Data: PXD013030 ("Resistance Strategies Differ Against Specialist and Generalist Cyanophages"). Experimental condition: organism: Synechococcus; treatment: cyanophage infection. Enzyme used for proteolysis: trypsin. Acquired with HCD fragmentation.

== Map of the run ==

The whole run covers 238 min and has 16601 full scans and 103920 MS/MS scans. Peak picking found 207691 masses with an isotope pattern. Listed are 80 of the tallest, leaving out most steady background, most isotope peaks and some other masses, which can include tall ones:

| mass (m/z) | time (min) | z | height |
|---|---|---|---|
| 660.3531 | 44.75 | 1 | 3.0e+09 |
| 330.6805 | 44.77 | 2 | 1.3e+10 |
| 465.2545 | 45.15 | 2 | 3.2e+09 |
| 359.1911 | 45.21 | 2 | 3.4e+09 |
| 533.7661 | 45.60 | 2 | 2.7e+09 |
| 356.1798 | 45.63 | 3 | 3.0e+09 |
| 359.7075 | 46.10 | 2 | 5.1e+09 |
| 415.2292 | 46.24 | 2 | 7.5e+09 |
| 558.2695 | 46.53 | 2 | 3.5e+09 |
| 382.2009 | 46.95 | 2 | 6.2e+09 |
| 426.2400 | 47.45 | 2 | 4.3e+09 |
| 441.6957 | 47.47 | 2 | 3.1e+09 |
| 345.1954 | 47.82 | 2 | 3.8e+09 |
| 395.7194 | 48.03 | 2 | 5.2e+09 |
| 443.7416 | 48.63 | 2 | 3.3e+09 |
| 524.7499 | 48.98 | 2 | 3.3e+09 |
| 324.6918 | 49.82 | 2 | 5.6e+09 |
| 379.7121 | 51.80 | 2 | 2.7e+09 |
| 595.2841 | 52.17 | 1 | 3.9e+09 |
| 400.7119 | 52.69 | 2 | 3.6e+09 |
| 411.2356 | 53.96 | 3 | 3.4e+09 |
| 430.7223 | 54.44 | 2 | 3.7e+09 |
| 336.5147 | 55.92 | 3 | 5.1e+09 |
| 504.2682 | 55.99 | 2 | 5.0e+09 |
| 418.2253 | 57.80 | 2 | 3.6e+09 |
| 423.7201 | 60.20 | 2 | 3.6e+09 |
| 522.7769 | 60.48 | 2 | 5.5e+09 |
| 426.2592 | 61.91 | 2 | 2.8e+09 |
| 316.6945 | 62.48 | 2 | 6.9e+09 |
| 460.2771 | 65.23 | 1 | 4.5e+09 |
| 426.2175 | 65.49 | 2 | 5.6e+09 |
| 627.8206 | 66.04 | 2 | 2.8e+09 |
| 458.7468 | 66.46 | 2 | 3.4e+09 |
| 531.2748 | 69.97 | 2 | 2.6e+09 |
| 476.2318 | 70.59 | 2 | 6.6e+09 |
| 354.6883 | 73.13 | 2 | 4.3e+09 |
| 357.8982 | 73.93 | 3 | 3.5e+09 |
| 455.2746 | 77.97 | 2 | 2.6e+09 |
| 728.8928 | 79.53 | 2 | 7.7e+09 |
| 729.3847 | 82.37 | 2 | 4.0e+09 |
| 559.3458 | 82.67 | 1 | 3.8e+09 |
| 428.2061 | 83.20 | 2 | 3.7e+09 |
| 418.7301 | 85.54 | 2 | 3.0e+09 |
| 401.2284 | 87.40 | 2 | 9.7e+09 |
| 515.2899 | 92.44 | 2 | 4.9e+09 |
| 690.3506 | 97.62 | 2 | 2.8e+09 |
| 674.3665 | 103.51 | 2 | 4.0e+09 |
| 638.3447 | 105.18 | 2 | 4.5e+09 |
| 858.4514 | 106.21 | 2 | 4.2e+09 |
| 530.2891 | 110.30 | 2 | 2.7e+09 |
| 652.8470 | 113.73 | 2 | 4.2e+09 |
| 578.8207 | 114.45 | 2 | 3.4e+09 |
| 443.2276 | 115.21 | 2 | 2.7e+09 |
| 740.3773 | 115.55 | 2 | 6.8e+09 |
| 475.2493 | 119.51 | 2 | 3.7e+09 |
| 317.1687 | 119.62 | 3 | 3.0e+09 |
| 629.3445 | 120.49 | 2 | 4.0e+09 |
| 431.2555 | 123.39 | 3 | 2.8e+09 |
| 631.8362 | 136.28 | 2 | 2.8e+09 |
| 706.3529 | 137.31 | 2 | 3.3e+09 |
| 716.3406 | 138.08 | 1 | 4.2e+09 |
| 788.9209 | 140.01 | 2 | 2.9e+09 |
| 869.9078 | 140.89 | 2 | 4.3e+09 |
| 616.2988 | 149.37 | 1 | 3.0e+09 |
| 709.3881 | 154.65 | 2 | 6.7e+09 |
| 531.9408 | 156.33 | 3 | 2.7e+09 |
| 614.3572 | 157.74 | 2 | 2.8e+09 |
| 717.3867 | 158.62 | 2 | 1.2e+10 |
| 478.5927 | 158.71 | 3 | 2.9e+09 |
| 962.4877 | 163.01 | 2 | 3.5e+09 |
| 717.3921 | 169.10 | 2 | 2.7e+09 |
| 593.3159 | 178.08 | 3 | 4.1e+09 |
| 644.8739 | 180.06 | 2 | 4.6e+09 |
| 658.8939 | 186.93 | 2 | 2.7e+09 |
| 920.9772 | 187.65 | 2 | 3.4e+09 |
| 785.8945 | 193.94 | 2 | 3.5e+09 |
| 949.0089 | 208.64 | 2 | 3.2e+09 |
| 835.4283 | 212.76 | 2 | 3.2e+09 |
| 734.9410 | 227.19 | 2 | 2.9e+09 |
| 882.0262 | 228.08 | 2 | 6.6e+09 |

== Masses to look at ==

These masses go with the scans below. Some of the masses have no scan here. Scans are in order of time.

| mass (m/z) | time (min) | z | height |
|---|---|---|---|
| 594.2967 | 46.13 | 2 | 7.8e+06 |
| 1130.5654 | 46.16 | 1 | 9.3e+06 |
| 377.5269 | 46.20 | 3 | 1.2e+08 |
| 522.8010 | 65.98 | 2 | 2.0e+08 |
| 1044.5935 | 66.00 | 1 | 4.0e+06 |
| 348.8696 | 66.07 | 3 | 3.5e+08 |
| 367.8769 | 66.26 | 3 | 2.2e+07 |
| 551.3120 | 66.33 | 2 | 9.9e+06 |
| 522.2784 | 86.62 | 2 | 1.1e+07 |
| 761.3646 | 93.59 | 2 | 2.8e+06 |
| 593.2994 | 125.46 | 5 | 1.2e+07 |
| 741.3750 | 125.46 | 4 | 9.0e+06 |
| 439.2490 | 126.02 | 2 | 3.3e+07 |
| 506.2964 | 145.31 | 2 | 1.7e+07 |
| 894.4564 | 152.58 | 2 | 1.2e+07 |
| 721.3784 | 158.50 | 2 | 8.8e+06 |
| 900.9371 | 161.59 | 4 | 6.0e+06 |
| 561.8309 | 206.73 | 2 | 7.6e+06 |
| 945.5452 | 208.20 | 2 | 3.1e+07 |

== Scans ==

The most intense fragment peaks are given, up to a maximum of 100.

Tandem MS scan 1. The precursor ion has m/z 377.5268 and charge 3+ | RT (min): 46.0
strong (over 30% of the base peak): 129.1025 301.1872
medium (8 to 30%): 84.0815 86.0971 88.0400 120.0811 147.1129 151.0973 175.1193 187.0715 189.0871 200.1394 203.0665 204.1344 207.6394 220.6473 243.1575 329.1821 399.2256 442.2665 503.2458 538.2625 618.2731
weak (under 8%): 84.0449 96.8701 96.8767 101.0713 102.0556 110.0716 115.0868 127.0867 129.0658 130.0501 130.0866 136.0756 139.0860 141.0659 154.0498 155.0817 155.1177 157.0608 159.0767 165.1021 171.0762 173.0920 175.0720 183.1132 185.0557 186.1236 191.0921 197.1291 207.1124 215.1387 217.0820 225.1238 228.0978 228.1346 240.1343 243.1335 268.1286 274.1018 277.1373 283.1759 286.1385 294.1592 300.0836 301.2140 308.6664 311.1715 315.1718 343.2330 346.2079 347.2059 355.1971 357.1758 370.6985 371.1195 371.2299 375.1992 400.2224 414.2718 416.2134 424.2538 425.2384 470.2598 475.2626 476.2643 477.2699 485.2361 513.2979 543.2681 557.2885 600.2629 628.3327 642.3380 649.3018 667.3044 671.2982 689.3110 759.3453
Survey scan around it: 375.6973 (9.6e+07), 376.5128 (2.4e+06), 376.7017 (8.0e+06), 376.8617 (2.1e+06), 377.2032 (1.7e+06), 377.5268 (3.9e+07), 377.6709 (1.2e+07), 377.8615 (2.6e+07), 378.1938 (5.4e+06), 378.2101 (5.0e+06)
Proposed sequence: AKEIADSDPGK, 99%
Peaks accounted for:
y1 147.1129
y2 204.1344
y3 301.1872
y3^2+ 151.0973
y4 416.2134
y5 503.2458
y6 618.2731
y7 689.3110
b2 200.1394
b3 329.1821
b4 442.2665
b5 513.2979
b6 628.3327
y1-18 129.1025
y1-17 130.0866
y2-18 186.1236
y3-18 283.1759
y5-18 485.2361
y6-18 600.2629
y7-18 671.2982
b2-17 183.1132
b3-18 311.1715
b4-18 424.2538
b4-17 425.2384
a4 414.2718
internal-PG-28 127.0867
internal-PG 155.0817
internal-AD-28 159.0767
internal-DS-28 175.0720
internal-DS-18 185.0557
internal-AD 187.0715
internal-DS 203.0665
internal-EI-28 215.1387
internal-EI-18 225.1238
internal-EI 243.1335
internal-ADS 274.1018
internal-KEI 371.2299
immonium E-18 84.0449
immonium K-17 84.0815
immonium L/I 86.0971
immonium D 88.0400
immonium E 102.0556

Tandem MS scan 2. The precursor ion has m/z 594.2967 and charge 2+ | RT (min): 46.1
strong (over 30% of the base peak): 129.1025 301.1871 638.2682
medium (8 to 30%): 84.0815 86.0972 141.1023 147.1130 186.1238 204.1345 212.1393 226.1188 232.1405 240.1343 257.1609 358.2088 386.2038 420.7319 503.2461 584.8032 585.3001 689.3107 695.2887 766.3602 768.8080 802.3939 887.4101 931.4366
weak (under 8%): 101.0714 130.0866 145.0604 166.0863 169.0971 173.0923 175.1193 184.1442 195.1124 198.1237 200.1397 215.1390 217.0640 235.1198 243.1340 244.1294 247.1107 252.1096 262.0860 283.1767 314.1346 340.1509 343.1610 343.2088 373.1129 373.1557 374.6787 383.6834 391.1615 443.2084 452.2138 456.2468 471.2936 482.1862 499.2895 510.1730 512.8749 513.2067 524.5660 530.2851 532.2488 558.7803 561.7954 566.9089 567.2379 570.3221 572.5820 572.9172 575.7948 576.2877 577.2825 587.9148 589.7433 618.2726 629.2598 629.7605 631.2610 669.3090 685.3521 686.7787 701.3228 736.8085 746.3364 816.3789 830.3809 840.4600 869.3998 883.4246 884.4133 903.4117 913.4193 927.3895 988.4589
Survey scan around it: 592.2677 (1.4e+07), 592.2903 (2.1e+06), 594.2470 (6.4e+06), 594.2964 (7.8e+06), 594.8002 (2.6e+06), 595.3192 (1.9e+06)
Compared with scan 1, the neutral mass is about 57.02 Da heavier. Recurring here: scan 1's y1, y2, y3, y5, y6 and y7. Moved by the same mass: that scan's b2 to 257.1609, b3 to 386.2038, b4 to 499.2895, b5 to 570.3221, b6 to 685.3521.
Proposed sequence: AK(cam)EIADSDPGK, 60%; or (cam)-AKEIADSDPGK, 10%
Peaks accounted for (first sequence):
y1 147.1130
y2 204.1345
y3 301.1871
y5 503.2461
y6 618.2726
y7 689.3107
y8 802.3939
y9 931.4366
y10^2+ 558.7803
b2 257.1609
b3 386.2038
b4 499.2895
b5 570.3221
b6 685.3521
b8 887.4101
y1-18 129.1025
y1-17 130.0866
y2-18 186.1238
y3-18 283.1767
y9-18 913.4193
b2-17 240.1343
b8-18 869.3998
a3 358.2088
a4 471.2936
internal-EI-28 215.1390
internal-EI 243.1340
immonium K-17 84.0815
immonium L/I 86.0972

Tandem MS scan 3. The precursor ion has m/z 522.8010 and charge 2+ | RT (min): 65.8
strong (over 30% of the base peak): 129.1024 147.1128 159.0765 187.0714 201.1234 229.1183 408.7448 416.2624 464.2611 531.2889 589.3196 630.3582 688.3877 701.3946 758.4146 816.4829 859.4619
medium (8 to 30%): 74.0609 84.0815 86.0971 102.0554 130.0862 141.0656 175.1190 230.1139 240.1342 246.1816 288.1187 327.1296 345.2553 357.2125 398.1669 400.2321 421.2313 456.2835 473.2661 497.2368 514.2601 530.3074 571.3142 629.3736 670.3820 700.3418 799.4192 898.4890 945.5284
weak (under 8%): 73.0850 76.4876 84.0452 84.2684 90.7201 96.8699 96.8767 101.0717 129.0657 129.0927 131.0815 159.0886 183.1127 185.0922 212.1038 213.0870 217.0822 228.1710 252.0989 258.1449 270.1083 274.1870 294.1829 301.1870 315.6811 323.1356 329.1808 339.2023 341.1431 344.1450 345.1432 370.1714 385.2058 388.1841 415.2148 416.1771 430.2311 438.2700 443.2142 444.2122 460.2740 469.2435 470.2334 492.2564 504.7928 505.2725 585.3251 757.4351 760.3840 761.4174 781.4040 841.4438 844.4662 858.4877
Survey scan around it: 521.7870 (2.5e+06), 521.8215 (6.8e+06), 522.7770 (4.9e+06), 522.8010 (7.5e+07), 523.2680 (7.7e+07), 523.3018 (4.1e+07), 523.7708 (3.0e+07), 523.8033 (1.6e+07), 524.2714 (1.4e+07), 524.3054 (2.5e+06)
Proposed sequence: VEKVEDVVK, 99%
Peaks accounted for:
y1 147.1128
y2 246.1816
y4 460.2740
y5 589.3196
y6 688.3877
y7 816.4829
y7^2+ 408.7448
y8 945.5284
y8^2+ 473.2661
b2 229.1183
b3 357.2125
b4 456.2835
b5 585.3251
b7 799.4192
b8 898.4890
y1-18 129.1024
y1-17 130.0862
y2-18 228.1710
y5-18 571.3142
y6-18 670.3820
y7-17^2+ 400.2321
y8-18^2+ 464.2611
b3-18 339.2023
b4-18 438.2700
b7-18 781.4040
a2 201.1234
internal-EK-18 240.1342
internal-EK 258.1449
internal-VED 344.1450
internal-VEDV 443.2142
immonium E-18 84.0452
immonium K-17 84.0815
immonium E 102.0554

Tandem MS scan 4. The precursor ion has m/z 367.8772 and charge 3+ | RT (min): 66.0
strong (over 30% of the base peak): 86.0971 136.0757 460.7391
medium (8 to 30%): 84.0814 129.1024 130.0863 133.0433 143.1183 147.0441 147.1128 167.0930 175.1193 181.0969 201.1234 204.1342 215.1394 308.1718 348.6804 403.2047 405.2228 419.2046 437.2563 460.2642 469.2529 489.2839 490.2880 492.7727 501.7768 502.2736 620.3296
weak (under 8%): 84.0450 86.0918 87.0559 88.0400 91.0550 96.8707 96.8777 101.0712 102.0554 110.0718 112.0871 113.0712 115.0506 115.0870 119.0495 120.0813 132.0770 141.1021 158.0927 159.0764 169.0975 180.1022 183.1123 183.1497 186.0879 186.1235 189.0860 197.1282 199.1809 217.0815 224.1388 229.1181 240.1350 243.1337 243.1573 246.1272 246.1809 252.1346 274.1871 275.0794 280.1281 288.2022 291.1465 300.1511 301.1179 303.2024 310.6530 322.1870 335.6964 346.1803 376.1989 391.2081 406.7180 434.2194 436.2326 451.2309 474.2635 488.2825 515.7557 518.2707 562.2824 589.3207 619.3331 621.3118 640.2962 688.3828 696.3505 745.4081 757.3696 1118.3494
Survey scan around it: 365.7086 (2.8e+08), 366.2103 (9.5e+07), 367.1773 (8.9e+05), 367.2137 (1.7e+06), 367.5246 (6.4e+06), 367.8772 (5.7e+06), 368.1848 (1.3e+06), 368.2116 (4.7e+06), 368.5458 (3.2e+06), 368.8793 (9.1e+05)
Proposed sequence: VEK(cam)VEDVVK, 35%
Peaks accounted for:
y1 147.1128
y2 246.1809
y5 589.3207
y6 688.3828
y7^2+ 437.2563
y8^2+ 501.7768
b2 229.1181
b6 757.3696
y1-18 129.1024
y1-17 130.0863
y6-18^2+ 335.6964
y8-18^2+ 492.7727
b8-18^2+ 469.2529
a2 201.1234
immonium E-18 84.0450
immonium K-17 84.0814
immonium D 88.0400
immonium E 102.0554

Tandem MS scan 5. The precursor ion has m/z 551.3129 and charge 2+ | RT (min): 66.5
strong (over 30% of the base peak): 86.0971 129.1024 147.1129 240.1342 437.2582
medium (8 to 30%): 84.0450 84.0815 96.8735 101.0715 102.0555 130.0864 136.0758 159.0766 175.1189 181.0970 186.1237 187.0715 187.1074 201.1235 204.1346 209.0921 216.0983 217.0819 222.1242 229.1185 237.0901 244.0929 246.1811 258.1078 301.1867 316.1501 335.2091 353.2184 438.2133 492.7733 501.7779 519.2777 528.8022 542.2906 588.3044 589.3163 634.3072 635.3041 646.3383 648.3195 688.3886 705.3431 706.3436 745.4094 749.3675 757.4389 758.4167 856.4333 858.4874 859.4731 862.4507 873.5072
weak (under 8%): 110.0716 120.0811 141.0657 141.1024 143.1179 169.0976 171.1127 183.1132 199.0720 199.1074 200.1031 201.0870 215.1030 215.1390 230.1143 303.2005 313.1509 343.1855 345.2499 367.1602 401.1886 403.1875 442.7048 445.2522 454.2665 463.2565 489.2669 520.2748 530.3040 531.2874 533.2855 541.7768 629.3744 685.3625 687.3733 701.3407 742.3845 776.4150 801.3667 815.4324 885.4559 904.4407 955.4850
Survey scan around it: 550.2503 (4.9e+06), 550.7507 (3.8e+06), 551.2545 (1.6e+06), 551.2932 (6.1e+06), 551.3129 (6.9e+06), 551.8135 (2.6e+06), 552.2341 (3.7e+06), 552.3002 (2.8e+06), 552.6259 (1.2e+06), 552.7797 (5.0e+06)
Proposed sequence: VEK(cam)VEDVVK, 45%; or VEKVED(cam)VVK, 15%; or VEKVE(cam)DVVK, 15%
Peaks accounted for (first sequence):
y1 147.1129
y2 246.1811
y3 345.2499
y5 589.3163
y6 688.3886
y7 873.5072
y7^2+ 437.2582
y8^2+ 501.7779
b2 229.1185
y1-18 129.1024
y1-17 130.0864
y8-18^2+ 492.7733
a2 201.1235
immonium E-18 84.0450
immonium K-17 84.0815
immonium E 102.0555

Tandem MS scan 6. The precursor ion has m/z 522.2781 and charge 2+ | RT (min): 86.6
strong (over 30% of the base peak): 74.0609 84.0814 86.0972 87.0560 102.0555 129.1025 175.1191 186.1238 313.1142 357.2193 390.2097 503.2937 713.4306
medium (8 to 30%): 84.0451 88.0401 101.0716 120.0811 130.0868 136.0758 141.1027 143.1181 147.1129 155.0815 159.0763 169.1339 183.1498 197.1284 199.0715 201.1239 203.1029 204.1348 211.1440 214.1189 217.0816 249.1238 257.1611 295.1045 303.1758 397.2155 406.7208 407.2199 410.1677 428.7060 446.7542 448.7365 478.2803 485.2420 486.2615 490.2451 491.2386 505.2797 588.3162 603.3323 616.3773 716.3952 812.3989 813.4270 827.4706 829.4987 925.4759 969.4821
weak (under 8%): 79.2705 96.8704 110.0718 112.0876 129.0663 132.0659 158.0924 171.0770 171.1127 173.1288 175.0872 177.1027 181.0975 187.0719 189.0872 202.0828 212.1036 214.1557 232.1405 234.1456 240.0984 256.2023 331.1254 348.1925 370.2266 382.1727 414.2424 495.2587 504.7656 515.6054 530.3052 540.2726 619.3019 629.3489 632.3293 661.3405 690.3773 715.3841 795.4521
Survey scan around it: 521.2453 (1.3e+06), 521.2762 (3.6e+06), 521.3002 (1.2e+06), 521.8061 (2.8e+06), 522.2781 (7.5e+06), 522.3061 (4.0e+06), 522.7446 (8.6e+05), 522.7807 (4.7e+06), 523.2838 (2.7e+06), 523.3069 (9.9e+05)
Proposed sequence: ESNPLLSQR, 99%
Peaks accounted for:
y1 175.1191
y2 303.1758
y3 390.2097
y4 503.2937
y5 616.3773
y6 713.4306
y6^2+ 357.2193
y7 827.4706
y7^2+ 414.2424
b2 217.0816
b3 331.1254
y1-17 158.0924
b2-18 199.0715
b3-18 313.1142
b4-18 410.1677
a1 102.0555
a2 189.0872
immonium E-18 84.0451
immonium L/I 86.0972
immonium N 87.0560
immonium Q 101.0716
immonium R-17 112.0876

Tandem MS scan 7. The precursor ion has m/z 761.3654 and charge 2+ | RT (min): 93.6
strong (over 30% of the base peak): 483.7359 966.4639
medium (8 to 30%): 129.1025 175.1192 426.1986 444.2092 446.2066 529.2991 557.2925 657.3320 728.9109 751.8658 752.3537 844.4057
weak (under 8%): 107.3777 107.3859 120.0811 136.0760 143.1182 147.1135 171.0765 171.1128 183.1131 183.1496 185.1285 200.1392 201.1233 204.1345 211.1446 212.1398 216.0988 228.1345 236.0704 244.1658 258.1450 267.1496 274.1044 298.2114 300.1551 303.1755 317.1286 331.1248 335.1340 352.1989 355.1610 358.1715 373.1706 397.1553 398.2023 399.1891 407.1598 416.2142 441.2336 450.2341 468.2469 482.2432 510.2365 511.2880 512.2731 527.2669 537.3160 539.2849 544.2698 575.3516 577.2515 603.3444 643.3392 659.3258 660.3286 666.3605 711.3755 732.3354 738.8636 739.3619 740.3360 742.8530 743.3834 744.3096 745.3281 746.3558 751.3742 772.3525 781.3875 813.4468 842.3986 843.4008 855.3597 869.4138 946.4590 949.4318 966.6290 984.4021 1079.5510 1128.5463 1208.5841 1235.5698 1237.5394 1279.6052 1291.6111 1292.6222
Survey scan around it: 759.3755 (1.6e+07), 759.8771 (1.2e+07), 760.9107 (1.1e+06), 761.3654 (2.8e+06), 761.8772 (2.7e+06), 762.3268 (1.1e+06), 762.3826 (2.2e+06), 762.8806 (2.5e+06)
Proposed sequence: unassigned

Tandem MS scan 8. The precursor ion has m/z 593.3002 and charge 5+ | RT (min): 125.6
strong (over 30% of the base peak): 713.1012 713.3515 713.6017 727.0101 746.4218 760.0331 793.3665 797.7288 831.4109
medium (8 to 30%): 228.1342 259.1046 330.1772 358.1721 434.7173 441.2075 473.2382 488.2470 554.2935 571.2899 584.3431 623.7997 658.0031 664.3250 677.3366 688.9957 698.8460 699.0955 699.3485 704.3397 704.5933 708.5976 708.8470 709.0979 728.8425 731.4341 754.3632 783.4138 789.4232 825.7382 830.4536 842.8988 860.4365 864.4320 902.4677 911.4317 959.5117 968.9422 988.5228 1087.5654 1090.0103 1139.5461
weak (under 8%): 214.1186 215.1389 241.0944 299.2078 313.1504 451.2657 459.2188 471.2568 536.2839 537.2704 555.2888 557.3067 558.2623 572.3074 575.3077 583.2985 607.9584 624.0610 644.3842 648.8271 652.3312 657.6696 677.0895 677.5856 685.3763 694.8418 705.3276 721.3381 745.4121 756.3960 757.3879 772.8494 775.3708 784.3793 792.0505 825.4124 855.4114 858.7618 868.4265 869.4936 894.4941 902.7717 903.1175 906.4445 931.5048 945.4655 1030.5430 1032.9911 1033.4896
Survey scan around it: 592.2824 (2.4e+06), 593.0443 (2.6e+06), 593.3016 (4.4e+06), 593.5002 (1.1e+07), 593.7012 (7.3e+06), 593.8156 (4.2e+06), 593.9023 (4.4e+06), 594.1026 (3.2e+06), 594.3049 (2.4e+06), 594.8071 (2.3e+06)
Proposed sequence: IGSNVTIVNKDHVEEADRSDQGFYIR, 99%
Peaks accounted for:
y3 451.2657
y6 783.4138
y9^2+ 571.2899
y11^2+ 664.3250
y12^2+ 728.8425
y13^2+ 793.3665
y14^2+ 842.8988
y15^2+ 911.4317
y15^3+ 607.9584
y16^2+ 968.9422
y17^2+ 1032.9911
y17^3+ 688.9957
y18^2+ 1090.0103
y18^3+ 727.0101
y19^2+ 1139.5461
y19^3+ 760.0331
y20^3+ 797.7288
y21^3+ 831.4109
y22^3+ 864.4320
b5 471.2568
b6 572.3074
y7-17^2+ 441.2075
b6-18 554.2935
internal-GSN-18 241.0944
internal-GSN 259.1046
internal-NKD 358.1721
y17^2+ iso1 1033.4896

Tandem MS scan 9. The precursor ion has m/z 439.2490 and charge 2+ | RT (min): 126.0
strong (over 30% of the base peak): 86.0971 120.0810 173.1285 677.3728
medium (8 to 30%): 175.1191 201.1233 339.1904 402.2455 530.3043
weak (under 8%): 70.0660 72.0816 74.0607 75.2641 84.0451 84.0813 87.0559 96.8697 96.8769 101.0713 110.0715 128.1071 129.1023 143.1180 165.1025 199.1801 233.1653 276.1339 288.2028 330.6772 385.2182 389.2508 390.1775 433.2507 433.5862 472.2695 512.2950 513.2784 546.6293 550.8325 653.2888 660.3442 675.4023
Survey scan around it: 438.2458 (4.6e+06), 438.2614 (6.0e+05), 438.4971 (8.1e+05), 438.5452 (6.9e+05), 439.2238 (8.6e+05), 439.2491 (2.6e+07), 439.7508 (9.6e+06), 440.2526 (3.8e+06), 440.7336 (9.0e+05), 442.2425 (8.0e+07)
Proposed sequence: SLFQNLR, 99%
Peaks accounted for:
y1 175.1191
y2 288.2028
y3 402.2455
y4 530.3043
y5 677.3728
y5^2+ 339.1904
b2 201.1233
y3-17 385.2182
y4-18 512.2950
y4-17 513.2784
y5-17 660.3442
y5-17^2+ 330.6772
a2 173.1285
internal-FQ 276.1339
internal-FQN 390.1775
immonium Q-17 84.0451
immonium L/I 86.0971
immonium N 87.0559
immonium Q 101.0713
immonium F 120.0810

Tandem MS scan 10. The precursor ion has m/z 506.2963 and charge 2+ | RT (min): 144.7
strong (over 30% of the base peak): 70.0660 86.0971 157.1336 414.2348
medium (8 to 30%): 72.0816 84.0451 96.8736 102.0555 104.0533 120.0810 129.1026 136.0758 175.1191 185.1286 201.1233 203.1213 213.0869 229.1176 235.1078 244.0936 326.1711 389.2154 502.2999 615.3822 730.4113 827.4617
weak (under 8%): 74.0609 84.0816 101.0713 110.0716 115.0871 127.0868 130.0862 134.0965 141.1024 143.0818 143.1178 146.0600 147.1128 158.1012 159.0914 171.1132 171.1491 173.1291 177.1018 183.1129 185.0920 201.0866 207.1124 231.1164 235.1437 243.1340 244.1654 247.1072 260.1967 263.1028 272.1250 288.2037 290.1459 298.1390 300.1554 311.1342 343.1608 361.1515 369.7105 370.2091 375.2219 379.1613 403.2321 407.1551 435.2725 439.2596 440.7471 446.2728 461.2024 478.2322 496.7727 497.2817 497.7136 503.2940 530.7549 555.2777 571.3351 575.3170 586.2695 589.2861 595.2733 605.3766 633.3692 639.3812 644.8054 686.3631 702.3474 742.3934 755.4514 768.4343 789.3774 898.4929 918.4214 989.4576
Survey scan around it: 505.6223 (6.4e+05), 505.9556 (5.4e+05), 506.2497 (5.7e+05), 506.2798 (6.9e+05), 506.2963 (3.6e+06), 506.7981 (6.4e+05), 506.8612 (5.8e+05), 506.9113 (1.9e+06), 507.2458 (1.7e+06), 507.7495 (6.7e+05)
Proposed sequence: AIPDLIVDR, 99%
Peaks accounted for:
y1 175.1191
y2 290.1459
y3 389.2154
y4 502.2999
y5 615.3822
y6 730.4113
y7 827.4617
y7^2+ 414.2348
b2 185.1286
a2 157.1336
internal-PD-28 185.0920
internal-DL-28 201.1233
internal-PD 213.0869
internal-DL 229.1176
internal-IPD 326.1711
immonium P 70.0660
immonium V 72.0816
immonium L/I 86.0971
Likely co-fragmented peptide: MVVEAAESFGWHR [z=3] - b2 231.1164, y4 555.2777, y5 702.3474, y6 789.3774, y7 918.4214, y8 989.4576

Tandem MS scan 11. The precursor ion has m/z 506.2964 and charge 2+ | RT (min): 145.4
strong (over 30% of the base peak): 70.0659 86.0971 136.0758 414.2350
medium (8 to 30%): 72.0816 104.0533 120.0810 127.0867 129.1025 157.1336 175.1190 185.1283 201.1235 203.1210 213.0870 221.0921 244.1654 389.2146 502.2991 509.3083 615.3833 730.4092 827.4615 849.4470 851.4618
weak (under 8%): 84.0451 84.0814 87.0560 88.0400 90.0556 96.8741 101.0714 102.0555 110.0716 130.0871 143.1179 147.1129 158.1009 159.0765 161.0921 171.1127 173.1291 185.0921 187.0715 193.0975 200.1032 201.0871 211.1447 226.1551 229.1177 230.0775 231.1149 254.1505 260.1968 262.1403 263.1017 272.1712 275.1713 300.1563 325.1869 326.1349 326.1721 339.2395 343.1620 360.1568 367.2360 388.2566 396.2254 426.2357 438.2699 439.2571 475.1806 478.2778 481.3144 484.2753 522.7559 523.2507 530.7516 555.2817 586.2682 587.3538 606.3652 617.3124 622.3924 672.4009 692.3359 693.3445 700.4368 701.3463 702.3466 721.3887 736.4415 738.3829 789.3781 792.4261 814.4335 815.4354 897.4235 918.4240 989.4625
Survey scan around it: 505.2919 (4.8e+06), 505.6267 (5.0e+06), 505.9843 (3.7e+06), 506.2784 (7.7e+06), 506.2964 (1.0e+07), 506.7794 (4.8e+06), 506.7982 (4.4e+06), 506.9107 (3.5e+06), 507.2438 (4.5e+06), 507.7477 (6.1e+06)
The same precursor as scan 10. Recurring here: that scan's b2, y1, y3, y4, y5, y6, y7 and y7^2+.
Proposed sequence: AIPDLIVDR, 99%
Peaks accounted for:
y1 175.1190
y3 389.2146
y4 502.2991
y5 615.3833
y6 730.4092
y7 827.4615
y7^2+ 414.2350
b2 185.1283
a2 157.1336
internal-IPD 326.1721
internal-IPDL 439.2571
immonium P 70.0659
immonium V 72.0816
immonium L/I 86.0971
immonium D 88.0400

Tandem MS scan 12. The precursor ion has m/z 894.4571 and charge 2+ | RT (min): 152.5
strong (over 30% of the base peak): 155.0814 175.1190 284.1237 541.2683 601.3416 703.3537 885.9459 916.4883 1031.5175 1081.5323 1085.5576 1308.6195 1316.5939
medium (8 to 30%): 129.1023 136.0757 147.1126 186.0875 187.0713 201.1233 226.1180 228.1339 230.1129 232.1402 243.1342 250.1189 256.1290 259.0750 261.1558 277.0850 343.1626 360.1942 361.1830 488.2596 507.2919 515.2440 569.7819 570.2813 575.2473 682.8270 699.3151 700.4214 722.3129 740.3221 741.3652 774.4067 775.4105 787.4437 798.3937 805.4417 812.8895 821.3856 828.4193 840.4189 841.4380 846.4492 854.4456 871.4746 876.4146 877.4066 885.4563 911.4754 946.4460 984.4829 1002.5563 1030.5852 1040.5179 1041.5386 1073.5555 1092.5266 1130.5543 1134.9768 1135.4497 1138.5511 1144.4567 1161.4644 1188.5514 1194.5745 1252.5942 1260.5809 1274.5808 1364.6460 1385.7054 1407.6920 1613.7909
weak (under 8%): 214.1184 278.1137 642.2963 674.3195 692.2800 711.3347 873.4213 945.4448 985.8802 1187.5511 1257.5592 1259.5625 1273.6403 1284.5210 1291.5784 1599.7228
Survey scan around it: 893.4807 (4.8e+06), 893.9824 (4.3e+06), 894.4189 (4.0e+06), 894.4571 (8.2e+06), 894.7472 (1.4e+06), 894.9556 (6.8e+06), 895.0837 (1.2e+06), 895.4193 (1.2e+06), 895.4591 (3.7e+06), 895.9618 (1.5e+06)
Proposed sequence: RGFNIDSLAVGPAEADR, 90%
Peaks accounted for:
y1 175.1190
y3 361.1830
y11 1085.5576
b6 703.3537
b16 1613.7909
b16-18^2+ 798.3937
p-17^2+ 885.9459

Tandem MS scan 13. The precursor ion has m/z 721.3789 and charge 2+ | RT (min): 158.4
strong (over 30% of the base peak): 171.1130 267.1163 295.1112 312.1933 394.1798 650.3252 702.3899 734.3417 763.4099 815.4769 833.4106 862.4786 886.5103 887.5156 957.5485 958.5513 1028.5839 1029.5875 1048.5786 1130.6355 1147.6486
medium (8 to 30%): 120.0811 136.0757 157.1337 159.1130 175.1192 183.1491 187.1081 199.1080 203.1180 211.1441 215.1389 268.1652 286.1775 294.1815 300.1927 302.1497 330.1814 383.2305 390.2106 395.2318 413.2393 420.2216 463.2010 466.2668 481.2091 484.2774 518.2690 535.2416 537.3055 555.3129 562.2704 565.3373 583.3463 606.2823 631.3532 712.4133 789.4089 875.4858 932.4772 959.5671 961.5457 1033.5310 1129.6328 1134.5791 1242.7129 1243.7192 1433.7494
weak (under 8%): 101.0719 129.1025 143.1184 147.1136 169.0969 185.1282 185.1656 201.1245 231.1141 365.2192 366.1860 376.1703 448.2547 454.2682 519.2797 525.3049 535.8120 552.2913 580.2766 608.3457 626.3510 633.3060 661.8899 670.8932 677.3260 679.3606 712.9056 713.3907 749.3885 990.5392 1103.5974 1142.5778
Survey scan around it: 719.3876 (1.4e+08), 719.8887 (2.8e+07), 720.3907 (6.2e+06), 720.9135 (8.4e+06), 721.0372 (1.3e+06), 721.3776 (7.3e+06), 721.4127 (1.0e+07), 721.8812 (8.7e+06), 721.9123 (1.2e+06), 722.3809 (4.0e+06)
Proposed sequence: M(ox)FVSVVIPTYNR, 99%
Peaks accounted for:
y1 175.1192
y5 650.3252
y6 763.4099
y7 862.4786
y8 961.5457
y9 1048.5786
y10 1147.6486
b2 295.1112
b3 394.1798
b4 481.2091
b5 580.2766
b9 990.5392
y10-18 1129.6328
b2-64 231.1141
b3-64 330.1814
b3-18 376.1703
b4-18 463.2010
b5-18 562.2704
a2 267.1163
a3 366.1860
internal-VSV-18 268.1652
internal-VSV 286.1775
internal-IPT-18 294.1815
internal-IPT 312.1933
immonium F 120.0811
immonium Y 136.0757

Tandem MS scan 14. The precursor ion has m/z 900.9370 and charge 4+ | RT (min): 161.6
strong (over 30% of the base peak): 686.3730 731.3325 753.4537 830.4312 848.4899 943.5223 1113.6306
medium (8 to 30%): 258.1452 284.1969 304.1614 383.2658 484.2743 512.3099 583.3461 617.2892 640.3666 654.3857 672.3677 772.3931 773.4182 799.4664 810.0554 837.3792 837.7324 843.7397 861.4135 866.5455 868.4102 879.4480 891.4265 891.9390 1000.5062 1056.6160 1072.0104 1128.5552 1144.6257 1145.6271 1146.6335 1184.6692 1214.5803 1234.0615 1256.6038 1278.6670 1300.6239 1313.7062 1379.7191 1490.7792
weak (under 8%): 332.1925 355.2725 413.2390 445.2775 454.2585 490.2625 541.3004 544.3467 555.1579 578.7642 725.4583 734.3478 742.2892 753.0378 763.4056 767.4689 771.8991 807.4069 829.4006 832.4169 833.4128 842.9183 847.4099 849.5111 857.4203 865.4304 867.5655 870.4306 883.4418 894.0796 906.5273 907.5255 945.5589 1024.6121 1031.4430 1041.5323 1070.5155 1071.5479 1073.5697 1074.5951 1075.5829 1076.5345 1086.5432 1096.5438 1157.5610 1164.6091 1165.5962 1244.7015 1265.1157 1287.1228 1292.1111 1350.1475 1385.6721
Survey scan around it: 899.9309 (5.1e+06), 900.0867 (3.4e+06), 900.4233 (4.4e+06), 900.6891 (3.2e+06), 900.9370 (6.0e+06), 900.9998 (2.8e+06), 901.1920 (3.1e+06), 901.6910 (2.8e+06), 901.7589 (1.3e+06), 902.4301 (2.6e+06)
Proposed sequence: YPLSSGDGHLEVATTRPETMLGDTAVAVNPTDER at M+1, 90%
Peaks accounted for:
y2 304.1614
y5 617.2892
y6 731.3325
y9 1000.5062
y10 1071.5479
y24^2+ 1287.1228
b11^2+ 578.7642
b16^2+ 842.9183
b20^2+ 1072.0104
b21^2+ 1128.5552
b23^2+ 1214.5803
b23^3+ 810.0554
b24^2+ 1265.1157
b24^3+ 843.7397
b25^2+ 1300.6239
b26^2+ 1350.1475
b27^2+ 1385.6721
b24-17^2+ 1256.6038
b25-17^2+ 1292.1111

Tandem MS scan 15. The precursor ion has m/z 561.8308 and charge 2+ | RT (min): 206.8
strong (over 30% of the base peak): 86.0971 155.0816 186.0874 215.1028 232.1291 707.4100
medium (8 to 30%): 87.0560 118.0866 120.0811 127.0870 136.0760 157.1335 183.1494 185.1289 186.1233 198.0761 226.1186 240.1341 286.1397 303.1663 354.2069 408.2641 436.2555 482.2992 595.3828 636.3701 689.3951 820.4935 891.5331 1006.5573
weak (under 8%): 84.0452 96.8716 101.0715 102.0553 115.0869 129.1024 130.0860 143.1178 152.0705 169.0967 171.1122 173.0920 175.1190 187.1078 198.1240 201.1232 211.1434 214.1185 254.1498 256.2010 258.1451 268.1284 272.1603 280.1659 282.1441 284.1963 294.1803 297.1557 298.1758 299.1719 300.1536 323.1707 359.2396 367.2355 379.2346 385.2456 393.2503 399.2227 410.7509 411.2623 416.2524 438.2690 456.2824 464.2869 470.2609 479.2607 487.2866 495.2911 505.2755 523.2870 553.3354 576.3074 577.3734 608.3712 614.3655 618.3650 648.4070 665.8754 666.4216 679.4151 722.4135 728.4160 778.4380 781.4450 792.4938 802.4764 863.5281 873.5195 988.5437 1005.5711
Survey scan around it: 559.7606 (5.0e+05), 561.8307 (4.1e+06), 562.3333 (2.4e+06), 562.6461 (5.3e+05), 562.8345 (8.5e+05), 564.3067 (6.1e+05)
Proposed sequence: GPAPLSLALANV, 99%
Peaks accounted for:
y1 118.0866
y2 232.1291
y3 303.1663
y4 416.2524
y5 487.2866
b2 155.0816
b3 226.1186
b4 323.1707
b5 436.2555
b6 523.2870
b7 636.3701
b8 707.4100
b9 820.4935
b10 891.5331
b11 1005.5711
y2-18 214.1185
y2-17 215.1028
y3-17 286.1397
y4-17 399.2227
y5-17 470.2609
b6-18 505.2755
b7-18 618.3650
b8-18 689.3951
b9-18 802.4764
b10-18 873.5195
b11-17 988.5437
a2 127.0870
a3 198.1240
a6 495.2911
a8 679.4151
a9 792.4938
internal-LA-28 157.1335
internal-PA 169.0967
internal-PL-28 183.1494
internal-LA 185.1289
internal-AN 186.0874
internal-LS 201.1232
internal-PL 211.1434
internal-SLA-18 254.1498
internal-SLA 272.1603
internal-PLS-18 280.1659
internal-PLS 298.1758
internal-LAN 299.1719
internal-PAPL 379.2346
internal-LSLA 385.2456
internal-PLSL 411.2623
internal-PLSLA 482.2992
internal-PLSLAL 595.3828
immonium L/I 86.0971
immonium N 87.0560

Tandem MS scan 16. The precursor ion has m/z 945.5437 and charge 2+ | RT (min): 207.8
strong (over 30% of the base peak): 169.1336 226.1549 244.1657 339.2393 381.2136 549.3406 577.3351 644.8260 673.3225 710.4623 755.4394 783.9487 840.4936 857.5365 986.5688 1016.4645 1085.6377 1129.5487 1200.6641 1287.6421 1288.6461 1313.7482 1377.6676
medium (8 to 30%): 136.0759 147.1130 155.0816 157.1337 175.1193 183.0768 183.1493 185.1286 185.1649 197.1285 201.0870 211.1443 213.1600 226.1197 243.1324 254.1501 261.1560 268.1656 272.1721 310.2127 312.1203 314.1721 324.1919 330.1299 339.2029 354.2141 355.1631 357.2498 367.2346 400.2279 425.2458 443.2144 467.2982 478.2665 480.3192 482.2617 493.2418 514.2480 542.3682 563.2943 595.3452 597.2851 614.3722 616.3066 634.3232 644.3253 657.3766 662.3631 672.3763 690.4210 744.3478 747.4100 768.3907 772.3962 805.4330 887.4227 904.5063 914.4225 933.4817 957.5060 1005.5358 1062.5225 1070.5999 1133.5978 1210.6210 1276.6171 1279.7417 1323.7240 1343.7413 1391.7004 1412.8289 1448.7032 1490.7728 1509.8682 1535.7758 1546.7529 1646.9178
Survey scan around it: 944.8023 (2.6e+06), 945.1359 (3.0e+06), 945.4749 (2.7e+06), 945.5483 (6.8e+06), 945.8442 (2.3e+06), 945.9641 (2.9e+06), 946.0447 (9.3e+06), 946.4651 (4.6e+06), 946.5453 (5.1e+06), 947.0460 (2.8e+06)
Proposed sequence: (pyro)-QVIGPVLDVEFPAGKLPK, 99%
Peaks accounted for:
y1 147.1130
y2 244.1657
y3 357.2498
y5 542.3682
y7 710.4623
y9 986.5688
y10 1085.6377
y11 1200.6641
y12 1313.7482
y12^2+ 657.3766
y13 1412.8289
y14 1509.8682
y14^2+ 755.4394
y15^2+ 783.9487
y16^2+ 840.4936
b3 324.1919
b4 381.2136
b5 478.2665
b6 577.3351
b7 690.4210
b16 1646.9178
y2-18 226.1549
y3-18 339.2393
a6 549.3406
internal-PAG 226.1197
internal-GPV 254.1501
internal-IGP 268.1656
internal-PVL 310.2127
internal-PAGK 354.2141
internal-VIGP 367.2346
internal-PAGKL 467.2982

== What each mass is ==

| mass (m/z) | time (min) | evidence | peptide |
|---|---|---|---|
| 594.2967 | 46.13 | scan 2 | AK(cam)EIADSDPGK (uncertain) |
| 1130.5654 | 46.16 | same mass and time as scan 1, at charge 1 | AKEIADSDPGK |
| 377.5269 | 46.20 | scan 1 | AKEIADSDPGK |
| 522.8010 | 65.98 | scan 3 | VEKVEDVVK |
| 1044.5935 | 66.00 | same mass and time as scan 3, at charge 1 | VEKVEDVVK |
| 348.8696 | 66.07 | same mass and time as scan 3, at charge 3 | VEKVEDVVK |
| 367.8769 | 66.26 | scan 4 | VEK(cam)VEDVVK (only a guess) |
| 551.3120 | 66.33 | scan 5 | VEK(cam)VEDVVK (only a guess) |
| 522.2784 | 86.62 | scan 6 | ESNPLLSQR |
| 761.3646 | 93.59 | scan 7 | unknown |
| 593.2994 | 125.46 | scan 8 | IGSNVTIVNKDHVEEADRSDQGFYIR |
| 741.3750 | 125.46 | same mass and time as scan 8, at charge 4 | IGSNVTIVNKDHVEEADRSDQGFYIR |
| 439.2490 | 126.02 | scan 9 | SLFQNLR |
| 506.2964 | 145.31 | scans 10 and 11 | AIPDLIVDR |
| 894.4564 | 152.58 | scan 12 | RGFNIDSLAVGPAEADR |
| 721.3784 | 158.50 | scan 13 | M(ox)FVSVVIPTYNR |
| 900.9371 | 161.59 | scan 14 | YPLSSGDGHLEVATTRPETMLGDTAVAVNPTDER at M+1 |
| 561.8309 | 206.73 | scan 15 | GPAPLSLALANV |
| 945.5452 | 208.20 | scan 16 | (pyro)-QVIGPVLDVEFPAGKLPK |